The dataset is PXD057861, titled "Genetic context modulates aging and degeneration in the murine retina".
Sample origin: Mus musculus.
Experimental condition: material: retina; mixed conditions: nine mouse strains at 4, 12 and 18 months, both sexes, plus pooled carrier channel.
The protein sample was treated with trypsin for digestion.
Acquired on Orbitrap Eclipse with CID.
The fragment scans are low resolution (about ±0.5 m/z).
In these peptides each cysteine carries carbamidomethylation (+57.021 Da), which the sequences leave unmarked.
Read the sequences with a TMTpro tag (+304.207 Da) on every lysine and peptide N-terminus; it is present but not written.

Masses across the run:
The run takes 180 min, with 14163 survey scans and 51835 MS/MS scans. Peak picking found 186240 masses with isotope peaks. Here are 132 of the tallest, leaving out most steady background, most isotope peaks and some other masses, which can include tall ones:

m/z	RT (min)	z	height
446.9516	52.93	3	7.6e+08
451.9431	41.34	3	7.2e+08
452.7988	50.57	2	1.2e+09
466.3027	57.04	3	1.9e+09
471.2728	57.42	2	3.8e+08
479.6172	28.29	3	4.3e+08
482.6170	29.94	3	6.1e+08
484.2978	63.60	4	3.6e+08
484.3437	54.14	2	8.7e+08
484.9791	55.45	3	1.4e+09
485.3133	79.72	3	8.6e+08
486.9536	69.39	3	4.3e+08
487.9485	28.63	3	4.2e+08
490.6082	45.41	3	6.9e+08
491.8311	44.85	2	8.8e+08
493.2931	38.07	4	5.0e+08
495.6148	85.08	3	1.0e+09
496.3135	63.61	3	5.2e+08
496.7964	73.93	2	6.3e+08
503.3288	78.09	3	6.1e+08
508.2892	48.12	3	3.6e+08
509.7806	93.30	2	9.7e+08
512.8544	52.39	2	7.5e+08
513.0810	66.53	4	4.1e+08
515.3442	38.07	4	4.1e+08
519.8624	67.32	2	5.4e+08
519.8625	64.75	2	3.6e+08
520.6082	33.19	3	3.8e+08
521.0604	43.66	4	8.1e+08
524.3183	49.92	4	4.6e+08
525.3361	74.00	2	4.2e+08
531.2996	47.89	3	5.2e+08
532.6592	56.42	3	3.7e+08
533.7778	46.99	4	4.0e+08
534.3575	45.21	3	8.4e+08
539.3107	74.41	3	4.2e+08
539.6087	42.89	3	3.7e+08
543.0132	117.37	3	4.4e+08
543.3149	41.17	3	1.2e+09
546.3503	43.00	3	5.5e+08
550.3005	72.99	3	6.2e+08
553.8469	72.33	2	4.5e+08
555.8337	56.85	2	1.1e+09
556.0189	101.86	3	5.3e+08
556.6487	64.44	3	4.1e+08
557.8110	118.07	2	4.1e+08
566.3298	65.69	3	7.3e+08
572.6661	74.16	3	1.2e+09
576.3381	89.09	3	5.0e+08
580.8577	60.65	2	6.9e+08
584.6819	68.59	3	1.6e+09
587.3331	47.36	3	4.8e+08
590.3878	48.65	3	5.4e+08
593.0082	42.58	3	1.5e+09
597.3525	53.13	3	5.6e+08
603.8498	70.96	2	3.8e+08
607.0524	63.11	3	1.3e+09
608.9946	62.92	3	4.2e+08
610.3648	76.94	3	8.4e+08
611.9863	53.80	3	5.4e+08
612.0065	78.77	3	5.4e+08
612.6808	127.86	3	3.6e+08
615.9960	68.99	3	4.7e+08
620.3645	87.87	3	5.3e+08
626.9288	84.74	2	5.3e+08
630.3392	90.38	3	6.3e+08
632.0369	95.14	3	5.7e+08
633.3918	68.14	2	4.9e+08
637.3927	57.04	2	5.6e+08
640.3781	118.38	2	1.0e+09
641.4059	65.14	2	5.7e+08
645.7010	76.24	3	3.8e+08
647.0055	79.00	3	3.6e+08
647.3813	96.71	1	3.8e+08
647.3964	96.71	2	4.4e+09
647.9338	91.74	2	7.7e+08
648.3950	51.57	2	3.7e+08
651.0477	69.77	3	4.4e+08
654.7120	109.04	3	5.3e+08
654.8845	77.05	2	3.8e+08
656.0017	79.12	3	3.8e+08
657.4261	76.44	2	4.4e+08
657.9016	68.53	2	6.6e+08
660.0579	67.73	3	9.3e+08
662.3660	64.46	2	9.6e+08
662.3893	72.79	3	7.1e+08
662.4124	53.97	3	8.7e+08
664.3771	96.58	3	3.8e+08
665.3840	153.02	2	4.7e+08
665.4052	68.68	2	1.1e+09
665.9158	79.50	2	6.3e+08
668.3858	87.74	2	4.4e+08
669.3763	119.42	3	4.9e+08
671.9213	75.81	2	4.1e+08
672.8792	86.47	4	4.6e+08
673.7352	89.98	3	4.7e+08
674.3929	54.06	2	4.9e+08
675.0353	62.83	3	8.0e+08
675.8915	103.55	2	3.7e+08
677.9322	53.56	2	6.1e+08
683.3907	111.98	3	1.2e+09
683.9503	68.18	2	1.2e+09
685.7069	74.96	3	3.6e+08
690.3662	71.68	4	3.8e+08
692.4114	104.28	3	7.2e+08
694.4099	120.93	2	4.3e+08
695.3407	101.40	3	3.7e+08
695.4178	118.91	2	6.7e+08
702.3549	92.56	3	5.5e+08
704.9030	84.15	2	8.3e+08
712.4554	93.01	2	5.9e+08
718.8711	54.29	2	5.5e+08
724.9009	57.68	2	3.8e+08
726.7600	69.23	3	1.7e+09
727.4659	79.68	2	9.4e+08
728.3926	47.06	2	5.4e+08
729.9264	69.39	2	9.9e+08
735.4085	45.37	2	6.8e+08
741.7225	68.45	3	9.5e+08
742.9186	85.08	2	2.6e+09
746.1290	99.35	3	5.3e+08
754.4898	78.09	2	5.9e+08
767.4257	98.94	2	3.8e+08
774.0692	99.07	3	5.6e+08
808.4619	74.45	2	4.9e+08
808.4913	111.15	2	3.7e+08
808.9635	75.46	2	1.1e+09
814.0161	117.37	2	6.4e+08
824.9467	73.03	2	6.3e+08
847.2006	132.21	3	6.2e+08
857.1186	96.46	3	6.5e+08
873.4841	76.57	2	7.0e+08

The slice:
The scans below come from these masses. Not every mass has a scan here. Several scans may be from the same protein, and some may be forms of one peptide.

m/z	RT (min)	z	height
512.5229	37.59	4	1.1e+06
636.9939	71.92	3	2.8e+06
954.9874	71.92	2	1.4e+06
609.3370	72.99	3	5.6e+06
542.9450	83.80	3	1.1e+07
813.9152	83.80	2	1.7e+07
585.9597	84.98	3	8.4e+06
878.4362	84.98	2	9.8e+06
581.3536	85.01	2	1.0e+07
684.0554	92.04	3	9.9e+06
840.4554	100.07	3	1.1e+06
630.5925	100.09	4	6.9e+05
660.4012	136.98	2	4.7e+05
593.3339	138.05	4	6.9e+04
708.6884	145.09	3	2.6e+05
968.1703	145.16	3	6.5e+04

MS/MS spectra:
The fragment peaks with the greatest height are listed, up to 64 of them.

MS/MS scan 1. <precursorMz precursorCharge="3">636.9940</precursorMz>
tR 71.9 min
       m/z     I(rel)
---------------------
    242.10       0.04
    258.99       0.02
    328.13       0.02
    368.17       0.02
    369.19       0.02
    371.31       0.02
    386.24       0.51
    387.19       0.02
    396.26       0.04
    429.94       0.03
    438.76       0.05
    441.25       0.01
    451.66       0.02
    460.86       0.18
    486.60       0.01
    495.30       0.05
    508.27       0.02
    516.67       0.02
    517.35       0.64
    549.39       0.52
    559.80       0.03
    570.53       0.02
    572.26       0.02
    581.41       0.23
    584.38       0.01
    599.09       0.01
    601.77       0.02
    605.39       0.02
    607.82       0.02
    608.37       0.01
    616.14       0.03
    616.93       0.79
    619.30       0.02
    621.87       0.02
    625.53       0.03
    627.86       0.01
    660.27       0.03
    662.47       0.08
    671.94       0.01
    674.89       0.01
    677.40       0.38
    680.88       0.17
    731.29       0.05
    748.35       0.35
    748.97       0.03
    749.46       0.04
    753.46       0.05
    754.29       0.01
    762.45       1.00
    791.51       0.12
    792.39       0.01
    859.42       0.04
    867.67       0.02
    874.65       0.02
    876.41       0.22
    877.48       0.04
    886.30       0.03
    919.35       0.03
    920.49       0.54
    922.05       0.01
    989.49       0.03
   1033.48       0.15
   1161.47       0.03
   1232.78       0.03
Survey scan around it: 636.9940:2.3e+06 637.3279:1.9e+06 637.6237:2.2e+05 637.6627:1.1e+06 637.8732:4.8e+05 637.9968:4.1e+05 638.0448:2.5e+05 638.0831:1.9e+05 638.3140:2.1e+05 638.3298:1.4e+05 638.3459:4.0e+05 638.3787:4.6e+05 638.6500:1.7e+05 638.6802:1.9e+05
Annotated peaks: 386.24 is y3, 677.40 is y5, 748.35 is y6, 876.41 is y7, 438.76 is y7^2, 989.49 is y8, 495.30 is y8^2, 559.80 is y9^2, 662.47 is b3, 791.51 is b4, 920.49 is b5, 460.86 is b5^2, 1033.48 is b6, 517.35 is b6^2, 1161.47 is b7, 581.41 is b7^2, 1232.78 is b8, 616.93 is b8^2, 762.45 is b10^2, 369.19 is y3-NH3, 660.27 is y5-NH3, 607.82 is b8-H2O^2, 753.46 is b10-H2O^2, 549.39 is y4 or b2, 680.88 is y11^2 or b9^2, 387.19 is y3 M+1, 792.39 is b4 M+1, 877.48 is y7 M+1
Match: EDLEELQAQYPNR, probability 99%
Source protein: NADH-cytochrome b5 reductase 1 (Cyb5r1, Q9DB73)

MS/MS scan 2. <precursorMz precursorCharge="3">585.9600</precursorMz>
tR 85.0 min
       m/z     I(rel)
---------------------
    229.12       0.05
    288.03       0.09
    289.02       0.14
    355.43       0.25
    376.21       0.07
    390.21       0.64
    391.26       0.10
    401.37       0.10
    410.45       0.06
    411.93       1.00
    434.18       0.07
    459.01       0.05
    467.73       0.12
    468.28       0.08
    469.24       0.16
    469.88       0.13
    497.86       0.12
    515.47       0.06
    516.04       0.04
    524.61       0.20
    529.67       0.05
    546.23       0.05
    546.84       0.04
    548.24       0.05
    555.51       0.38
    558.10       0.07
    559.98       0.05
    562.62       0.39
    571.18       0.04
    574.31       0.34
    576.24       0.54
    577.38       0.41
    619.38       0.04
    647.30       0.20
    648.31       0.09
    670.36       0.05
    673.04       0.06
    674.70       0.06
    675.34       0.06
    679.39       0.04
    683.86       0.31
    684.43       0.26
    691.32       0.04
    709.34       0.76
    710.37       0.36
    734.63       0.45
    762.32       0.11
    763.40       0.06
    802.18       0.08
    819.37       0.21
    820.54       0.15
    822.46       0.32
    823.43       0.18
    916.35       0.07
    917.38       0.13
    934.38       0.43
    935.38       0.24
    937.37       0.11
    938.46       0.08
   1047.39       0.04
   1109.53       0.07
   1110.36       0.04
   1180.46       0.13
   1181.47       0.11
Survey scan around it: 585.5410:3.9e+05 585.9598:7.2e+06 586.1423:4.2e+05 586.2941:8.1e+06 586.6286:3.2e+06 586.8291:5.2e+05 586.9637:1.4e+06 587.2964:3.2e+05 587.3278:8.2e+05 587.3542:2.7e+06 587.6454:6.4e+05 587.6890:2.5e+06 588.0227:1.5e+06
Annotated peaks: 390.21 is y3, 576.24 is y4, 647.30 is y5, 762.32 is y6, 819.37 is y7, 410.45 is y7^2, 934.38 is y8, 467.73 is y8^2, 1047.39 is y9, 524.61 is y9^2, 434.18 is b1, 709.34 is b3, 822.46 is b4, 411.93 is b4^2, 937.37 is b5, 469.24 is b5^2, 497.86 is b6^2, 1109.53 is b7, 555.51 is b7^2, 1180.46 is b8, 683.86 is b9^2, 734.63 is b10^2, 401.37 is y7-H2O^2, 916.35 is y8-H2O, 917.38 is y8-NH3, 691.32 is b3-H2O, 546.23 is b7-H2O^2, 289.02 is y2 or y4^2, 391.26 is y3 M+1, 648.31 is y5 M+1, 710.37 is b3 M+1, 763.40 is y6 M+1, 823.43 is b4 M+1, 935.38 is y8 M+1, 938.46 is b5 M+1, 1110.36 is b7 M+1, 1181.47 is b8 M+1
Match: EQFLDGDAWTNR, probability 99%
Source protein: Calreticulin (Calr, P14211)

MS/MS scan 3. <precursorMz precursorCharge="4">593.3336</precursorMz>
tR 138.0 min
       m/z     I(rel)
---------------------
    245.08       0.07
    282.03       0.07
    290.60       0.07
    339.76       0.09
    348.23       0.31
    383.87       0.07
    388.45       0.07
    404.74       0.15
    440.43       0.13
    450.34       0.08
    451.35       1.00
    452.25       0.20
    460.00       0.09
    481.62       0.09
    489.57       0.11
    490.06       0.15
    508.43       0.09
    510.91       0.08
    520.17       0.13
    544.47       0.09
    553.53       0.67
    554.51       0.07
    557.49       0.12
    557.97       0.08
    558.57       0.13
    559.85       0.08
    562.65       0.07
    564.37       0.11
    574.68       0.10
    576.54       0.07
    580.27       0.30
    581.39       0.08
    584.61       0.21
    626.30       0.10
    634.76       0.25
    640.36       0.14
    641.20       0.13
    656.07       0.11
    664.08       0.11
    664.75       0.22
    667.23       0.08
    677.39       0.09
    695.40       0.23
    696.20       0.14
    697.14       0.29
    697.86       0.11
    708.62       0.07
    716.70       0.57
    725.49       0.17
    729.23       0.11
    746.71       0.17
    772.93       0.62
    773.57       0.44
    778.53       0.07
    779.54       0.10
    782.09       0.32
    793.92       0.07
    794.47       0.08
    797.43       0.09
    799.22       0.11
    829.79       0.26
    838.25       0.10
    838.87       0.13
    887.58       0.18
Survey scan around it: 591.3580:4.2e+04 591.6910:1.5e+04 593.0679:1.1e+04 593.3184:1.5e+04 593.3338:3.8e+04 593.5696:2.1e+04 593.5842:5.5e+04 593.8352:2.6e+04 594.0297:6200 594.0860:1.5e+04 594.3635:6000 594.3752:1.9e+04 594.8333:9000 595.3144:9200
Annotated peaks: 451.35 is y1, 580.27 is y2, 290.60 is y2^2, 695.40 is y3, 348.23 is y3^2, 746.71 is y11^2, 797.43 is y12^2, 778.53 is b3, 640.36 is b8^2, 697.14 is b9^2, 725.49 is b10^2, 782.09 is b11^2, 677.39 is y3-H2O, 716.70 is b10-H2O^2, 772.93 is b11-H2O^2, 440.43 is a1 or b4^2, 452.25 is y1 M+1, 581.39 is y2 M+1
Match: YFYTGTEILGLIDEK, probability 99%
Source protein: Spectrin beta chain, erythrocytic (Sptb, P15508)

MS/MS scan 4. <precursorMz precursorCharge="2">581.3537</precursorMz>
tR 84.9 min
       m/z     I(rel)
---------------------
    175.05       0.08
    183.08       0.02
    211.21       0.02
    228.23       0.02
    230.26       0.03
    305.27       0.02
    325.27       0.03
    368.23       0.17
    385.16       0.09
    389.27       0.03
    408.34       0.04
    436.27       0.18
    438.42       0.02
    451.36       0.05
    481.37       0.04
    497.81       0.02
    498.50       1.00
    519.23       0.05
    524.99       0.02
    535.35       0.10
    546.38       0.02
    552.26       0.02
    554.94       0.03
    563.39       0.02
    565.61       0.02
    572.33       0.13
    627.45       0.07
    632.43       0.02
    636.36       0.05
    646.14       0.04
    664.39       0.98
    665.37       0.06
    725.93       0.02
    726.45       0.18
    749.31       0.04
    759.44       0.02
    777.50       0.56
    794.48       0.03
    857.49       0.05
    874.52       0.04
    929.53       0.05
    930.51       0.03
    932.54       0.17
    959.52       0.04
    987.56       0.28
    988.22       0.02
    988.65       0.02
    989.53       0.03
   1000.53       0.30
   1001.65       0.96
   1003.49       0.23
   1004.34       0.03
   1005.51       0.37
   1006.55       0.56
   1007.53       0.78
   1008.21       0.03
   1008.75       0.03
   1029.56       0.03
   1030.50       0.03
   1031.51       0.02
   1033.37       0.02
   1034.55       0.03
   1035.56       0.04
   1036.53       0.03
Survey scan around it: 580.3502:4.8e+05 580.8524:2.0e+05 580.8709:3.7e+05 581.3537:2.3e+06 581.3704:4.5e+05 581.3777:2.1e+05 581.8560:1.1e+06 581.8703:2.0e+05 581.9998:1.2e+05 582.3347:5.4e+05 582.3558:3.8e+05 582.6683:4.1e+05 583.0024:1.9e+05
Annotated peaks: 175.05 is y1, 385.16 is y3, 498.50 is y4, 627.45 is y5, 726.45 is y6, 436.27 is b1, 535.35 is b2, 664.39 is b3, 777.50 is b4, 874.52 is b5, 987.56 is b6, 368.23 is y3-NH3, 481.37 is y4-NH3, 759.44 is b4-H2O, 408.34 is a1, 636.36 is a3, 572.33 is p-H2O^2, 665.37 is b3 M+1
Match: MVELPLR, probability 99%
Source protein: Transitional endoplasmic reticulum ATPase (Vcp, Q01853)

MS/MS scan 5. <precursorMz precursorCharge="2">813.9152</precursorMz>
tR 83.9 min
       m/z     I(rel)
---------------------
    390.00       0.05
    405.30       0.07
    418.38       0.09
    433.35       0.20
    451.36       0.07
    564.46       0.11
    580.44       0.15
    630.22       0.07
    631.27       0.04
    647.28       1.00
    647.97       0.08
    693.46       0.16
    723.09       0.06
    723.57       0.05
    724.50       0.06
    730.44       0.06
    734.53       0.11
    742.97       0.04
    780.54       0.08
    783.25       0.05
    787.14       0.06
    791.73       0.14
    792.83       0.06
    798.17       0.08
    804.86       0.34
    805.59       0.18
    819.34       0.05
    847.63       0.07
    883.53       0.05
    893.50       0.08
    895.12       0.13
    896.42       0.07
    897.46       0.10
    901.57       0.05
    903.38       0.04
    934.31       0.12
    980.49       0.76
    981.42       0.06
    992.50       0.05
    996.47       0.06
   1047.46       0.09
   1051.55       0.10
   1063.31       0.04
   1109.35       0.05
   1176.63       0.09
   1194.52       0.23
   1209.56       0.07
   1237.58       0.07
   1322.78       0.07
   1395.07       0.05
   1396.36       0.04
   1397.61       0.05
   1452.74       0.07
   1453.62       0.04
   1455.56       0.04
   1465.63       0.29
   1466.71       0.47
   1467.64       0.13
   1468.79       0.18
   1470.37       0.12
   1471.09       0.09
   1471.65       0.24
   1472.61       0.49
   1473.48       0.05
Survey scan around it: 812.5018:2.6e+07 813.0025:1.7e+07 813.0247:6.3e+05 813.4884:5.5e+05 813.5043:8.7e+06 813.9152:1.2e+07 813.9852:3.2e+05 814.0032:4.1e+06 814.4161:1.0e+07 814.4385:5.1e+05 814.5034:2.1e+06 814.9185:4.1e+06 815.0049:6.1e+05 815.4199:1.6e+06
Relative to scan 2, this peptide measures about 129.04 Da lighter. Shared peaks include scan 2's y5, y7, y8 and y9. Moved by the same mass: that scan's b3 to 580.44 (b2 here), b4 to 693.46 (b3 here), b7 to 980.49 (b6 here), b8 to 1051.55 (b7 here).
Annotated peaks: 647.28 is y5, 819.34 is y7, 934.31 is y8, 1047.46 is y9, 1194.52 is y10, 433.35 is b1, 580.44 is b2, 693.46 is b3, 980.49 is b6, 1051.55 is b7, 1237.58 is b8, 1452.74 is b10, 630.22 is y5-NH3, 1176.63 is y10-H2O, 405.30 is a1, 780.54 is a4, 804.86 is p-H2O^2, 981.42 is b6 M+1, 1453.62 is b10 M+1
Match: QFLDGDAWTNR, probability 99%
Source protein: Calreticulin (Calr, P14211)

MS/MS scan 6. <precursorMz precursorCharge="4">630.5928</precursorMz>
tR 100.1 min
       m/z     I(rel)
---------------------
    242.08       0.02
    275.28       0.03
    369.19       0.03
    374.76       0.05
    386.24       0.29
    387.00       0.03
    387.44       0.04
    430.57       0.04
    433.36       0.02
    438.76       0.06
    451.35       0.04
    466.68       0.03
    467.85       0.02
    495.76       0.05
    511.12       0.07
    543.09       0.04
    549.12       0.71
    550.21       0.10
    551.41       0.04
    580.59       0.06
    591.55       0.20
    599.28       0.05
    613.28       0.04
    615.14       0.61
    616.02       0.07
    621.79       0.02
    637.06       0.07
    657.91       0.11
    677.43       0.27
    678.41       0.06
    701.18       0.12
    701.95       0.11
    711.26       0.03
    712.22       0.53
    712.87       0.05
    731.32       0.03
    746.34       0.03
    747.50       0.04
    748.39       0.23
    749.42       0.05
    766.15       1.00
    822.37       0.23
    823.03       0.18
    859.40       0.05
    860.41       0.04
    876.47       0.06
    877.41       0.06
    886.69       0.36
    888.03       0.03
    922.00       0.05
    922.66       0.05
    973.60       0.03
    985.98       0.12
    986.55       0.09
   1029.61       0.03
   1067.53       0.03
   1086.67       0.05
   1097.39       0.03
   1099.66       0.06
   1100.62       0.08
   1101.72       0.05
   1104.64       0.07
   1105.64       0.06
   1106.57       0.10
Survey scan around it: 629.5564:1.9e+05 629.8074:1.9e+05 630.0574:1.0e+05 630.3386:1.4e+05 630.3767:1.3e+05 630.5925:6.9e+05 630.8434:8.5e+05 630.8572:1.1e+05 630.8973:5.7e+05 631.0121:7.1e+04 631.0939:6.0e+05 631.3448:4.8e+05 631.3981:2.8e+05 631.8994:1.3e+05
Against scan 1, the neutral mass is about 610.38 Da heavier. Recurring here: that scan's y3, y5, y6, y7 and y7^2. Shifted by that mass, divided by the ion's charge: scan 1's b5^2 to 766.15 (b10^2 here), b6^2 to 822.37 (b11^2 here), b7^2 to 886.69 (b12^2 here), b8^2 to 922.00 (b13^2 here).
Annotated peaks: 386.24 is y3, 549.12 is y4, 677.43 is y5, 748.39 is y6, 374.76 is y6^2, 876.47 is y7, 438.76 is y7^2, 766.15 is b10^2, 822.37 is b11^2, 886.69 is b12^2, 922.00 is b13^2, 985.98 is b14^2, 369.19 is y3-NH3, 731.32 is y6-NH3, 859.40 is y7-NH3, 1100.62 is y9-H2O, 701.18 is b9^2 or y17^3, 550.21 is y4 M+1, 678.41 is y5 M+1, 749.42 is y6 M+1, 1101.72 is y9-H2O M+1
Match: DIILREDLEELQAQYPNR, probability 99%
Source protein: NADH-cytochrome b5 reductase 1 (Cyb5r1, Q9DB73)

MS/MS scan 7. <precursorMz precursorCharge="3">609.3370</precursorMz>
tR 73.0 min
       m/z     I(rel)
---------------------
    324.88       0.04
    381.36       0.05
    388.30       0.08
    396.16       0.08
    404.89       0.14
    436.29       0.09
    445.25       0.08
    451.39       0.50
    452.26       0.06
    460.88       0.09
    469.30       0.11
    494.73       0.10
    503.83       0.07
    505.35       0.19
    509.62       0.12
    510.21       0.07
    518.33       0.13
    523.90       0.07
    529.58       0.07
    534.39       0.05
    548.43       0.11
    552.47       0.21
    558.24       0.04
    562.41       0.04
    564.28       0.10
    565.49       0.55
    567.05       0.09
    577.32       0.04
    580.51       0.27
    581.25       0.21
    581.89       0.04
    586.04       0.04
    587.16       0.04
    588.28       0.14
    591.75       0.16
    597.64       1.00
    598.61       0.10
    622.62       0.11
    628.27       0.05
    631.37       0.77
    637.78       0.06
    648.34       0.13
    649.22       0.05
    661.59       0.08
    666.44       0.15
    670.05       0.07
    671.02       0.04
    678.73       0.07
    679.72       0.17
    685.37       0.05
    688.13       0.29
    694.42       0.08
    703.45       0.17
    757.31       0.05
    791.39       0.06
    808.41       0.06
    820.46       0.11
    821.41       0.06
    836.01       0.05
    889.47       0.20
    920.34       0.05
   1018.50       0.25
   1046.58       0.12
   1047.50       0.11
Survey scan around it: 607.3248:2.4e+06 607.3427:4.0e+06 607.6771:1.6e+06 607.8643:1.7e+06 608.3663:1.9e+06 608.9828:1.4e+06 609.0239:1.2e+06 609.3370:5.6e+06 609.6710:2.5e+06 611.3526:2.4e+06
Annotated peaks: 451.39 is y1, 565.49 is y2, 694.42 is y3, 808.41 is y4, 404.89 is y4^2, 469.30 is y5^2, 562.41 is y6^2, 661.59 is y8^2, 505.35 is b2, 703.45 is b4, 889.47 is b5, 445.25 is b5^2, 1018.50 is b6, 567.05 is b7^2, 631.37 is b8^2, 548.43 is y2-NH3, 685.37 is b4-H2O, 436.29 is b5-H2O^2, 622.62 is b8-H2O^2, 452.26 is y1 M+1
Match: SLPTWENENK, probability 99%
Source protein: Cellular retinoic acid-binding protein 1 (Crabp1, P62965)

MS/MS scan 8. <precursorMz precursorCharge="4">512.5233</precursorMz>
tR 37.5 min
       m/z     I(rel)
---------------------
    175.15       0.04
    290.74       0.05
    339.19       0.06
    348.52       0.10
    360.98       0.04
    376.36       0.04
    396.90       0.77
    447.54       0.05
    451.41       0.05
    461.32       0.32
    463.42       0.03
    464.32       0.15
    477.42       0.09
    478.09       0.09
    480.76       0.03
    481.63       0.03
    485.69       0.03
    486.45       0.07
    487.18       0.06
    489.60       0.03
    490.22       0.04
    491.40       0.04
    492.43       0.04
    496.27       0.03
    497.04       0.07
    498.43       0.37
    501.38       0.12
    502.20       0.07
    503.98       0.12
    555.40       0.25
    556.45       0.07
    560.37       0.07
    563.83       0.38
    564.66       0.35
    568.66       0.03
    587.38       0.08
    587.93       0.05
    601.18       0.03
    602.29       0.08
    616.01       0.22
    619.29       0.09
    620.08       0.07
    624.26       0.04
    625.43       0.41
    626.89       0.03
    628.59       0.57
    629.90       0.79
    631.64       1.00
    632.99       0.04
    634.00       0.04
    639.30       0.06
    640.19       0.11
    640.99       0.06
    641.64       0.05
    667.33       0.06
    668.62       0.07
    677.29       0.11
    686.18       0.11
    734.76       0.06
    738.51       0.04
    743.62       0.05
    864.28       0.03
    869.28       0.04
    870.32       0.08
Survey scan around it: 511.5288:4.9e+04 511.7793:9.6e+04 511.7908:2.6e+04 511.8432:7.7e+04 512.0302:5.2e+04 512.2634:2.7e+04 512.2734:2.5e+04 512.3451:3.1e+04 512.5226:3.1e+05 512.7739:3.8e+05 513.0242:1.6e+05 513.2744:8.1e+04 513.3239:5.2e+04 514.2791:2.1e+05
Annotated peaks: 175.15 is y1, 555.40 is y5, 563.83 is y10^2, 628.59 is y11^2, 686.18 is y12^2, 396.90 is b4^2, 461.32 is b5^2, 560.37 is b7^2, 640.19 is b8^2, 498.43 is b10^3, 587.38 is b13^3, 625.43 is b14^3, 619.29 is y11-H2O^2 or b14-H2O^3, 556.45 is y5 M+1
Match: TRDDEPTCGRPLGIR, probability 99%
Source protein: Adipocyte plasma membrane-associated protein (Apmap, Q9D7N9)

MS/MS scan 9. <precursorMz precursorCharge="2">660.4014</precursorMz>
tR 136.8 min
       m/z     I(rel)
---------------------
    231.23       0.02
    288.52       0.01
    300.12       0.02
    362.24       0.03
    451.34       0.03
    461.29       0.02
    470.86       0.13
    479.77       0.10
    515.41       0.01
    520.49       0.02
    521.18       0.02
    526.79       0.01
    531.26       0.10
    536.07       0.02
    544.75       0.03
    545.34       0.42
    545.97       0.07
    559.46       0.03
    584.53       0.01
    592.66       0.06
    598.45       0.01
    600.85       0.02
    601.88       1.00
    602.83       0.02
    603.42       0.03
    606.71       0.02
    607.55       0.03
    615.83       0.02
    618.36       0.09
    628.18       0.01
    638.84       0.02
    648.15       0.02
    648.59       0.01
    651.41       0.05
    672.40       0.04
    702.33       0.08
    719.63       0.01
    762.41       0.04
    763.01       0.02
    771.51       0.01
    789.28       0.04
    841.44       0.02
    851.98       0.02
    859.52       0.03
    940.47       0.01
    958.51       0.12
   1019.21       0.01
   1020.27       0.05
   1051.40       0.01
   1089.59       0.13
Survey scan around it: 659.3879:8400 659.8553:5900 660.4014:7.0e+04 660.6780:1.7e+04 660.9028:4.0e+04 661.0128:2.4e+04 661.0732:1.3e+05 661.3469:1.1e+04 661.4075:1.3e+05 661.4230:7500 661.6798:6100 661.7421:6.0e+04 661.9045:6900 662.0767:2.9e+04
Annotated peaks: 362.24 is y3, 702.33 is y7, 789.28 is y8, 531.26 is b2, 618.36 is b3, 859.52 is b6, 958.51 is b7, 1089.59 is b8, 651.41 is p-H2O^2
Match: LLSPGSVMLV, probability 99%
Source protein: Sepiapterin reductase (Spr, Q64105)

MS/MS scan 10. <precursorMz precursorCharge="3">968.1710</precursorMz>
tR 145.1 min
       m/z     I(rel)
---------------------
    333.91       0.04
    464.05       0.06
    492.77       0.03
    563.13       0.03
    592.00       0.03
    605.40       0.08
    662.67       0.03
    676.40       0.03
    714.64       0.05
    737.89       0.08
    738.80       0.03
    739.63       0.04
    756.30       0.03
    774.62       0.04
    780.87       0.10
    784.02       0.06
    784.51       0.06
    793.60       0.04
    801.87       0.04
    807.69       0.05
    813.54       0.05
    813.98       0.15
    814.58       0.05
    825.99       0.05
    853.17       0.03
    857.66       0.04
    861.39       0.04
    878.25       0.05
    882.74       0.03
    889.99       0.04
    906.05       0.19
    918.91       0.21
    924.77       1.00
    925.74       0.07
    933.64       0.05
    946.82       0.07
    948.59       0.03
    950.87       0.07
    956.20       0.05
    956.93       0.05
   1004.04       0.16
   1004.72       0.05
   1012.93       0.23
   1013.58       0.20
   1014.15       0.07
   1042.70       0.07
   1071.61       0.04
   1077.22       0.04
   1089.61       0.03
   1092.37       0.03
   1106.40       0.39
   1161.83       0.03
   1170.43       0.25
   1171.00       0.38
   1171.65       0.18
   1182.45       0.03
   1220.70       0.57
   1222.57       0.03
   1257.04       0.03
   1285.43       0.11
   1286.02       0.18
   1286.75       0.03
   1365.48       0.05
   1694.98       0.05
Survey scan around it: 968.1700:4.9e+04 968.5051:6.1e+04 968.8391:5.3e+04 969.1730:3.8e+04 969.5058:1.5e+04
Annotated peaks: 464.05 is y4, 563.13 is y5, 878.25 is y8, 1092.37 is y10, 605.40 is b5^2, 784.02 is b8^2, 906.05 is b10^2, 1012.93 is b12^2, 1106.40 is b14^2, 1171.00 is b15^2, 1286.02 is b17^2, 861.39 is y8-NH3, 1004.04 is b12-H2O^2
Match: KMDLIDLEDETIDAEVMNSL, probability 99%
Source protein: Transitional endoplasmic reticulum ATPase (Vcp, Q01853)

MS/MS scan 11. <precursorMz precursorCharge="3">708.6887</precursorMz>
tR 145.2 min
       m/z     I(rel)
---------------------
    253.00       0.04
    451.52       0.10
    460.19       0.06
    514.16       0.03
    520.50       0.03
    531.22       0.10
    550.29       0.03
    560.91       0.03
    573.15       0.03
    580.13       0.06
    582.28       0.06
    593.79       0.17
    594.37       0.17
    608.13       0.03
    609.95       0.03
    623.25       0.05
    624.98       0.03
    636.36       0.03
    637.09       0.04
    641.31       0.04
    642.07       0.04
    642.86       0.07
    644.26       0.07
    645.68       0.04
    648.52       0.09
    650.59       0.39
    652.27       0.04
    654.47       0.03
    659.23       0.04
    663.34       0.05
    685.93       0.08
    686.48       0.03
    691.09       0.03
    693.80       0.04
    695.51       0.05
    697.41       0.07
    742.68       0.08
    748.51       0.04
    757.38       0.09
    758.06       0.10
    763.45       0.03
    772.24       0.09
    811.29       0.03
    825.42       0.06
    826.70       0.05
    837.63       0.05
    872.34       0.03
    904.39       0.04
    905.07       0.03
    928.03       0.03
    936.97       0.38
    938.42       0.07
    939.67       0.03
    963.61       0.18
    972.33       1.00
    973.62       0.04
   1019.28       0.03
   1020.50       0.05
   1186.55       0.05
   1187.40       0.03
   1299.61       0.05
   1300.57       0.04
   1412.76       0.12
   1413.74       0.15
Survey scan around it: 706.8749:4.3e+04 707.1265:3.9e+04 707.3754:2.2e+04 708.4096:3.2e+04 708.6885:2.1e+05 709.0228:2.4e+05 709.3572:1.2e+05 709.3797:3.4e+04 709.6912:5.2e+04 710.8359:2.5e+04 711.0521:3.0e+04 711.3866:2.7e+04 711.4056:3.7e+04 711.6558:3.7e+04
Annotated peaks: 253.00 is y2, 825.42 is y7, 938.42 is y8, 550.29 is b3, 663.34 is b4, 1186.55 is b8, 593.79 is b8^2, 1299.61 is b9, 650.59 is b9^2, 1412.76 is b10, 757.38 is b11^2, 936.97 is b14^2, 972.33 is b15^2, 1187.40 is b8 M+1, 1300.57 is b9 M+1
Match: SGTIFDNFLITNDEAY, probability 90%
Source protein: Calreticulin (Calr, P14211)

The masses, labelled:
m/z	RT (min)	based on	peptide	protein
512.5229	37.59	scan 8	TRDDEPTCGRPLGIR	Apmap
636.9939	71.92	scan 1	EDLEELQAQYPNR	Cyb5r1
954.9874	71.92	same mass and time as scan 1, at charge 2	EDLEELQAQYPNR	Cyb5r1
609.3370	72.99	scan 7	SLPTWENENK	Crabp1
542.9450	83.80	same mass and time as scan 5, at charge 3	QFLDGDAWTNR	Calr
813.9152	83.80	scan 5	QFLDGDAWTNR	Calr
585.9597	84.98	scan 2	EQFLDGDAWTNR	Calr
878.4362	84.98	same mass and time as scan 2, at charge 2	EQFLDGDAWTNR	Calr
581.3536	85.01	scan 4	MVELPLR	Vcp
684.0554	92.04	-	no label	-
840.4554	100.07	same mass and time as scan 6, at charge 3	DIILREDLEELQAQYPNR	Cyb5r1
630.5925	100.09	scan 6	DIILREDLEELQAQYPNR	Cyb5r1
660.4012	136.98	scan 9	LLSPGSVMLV	Spr
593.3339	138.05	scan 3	YFYTGTEILGLIDEK	Sptb
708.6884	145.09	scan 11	SGTIFDNFLITNDEAY	Calr
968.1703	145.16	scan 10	KMDLIDLEDETIDAEVMNSL	Vcp

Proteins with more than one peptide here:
- Scans 1 and 6: 2 peptides of NADH-cytochrome b5 reductase 1 (Cyb5r1, Q9DB73). These scans cover residues 219-236 of its 305 residues.
- Scans 2, 5 and 11: 3 peptides of Calreticulin (Calr, P14211). These scans cover residues 25-36 and 323-338 of its 416 residues.
- Scans 4 and 10: 2 peptides of Transitional endoplasmic reticulum ATPase (Vcp, Q01853). These scans cover residues 219-225 and 426-445 of its 806 residues.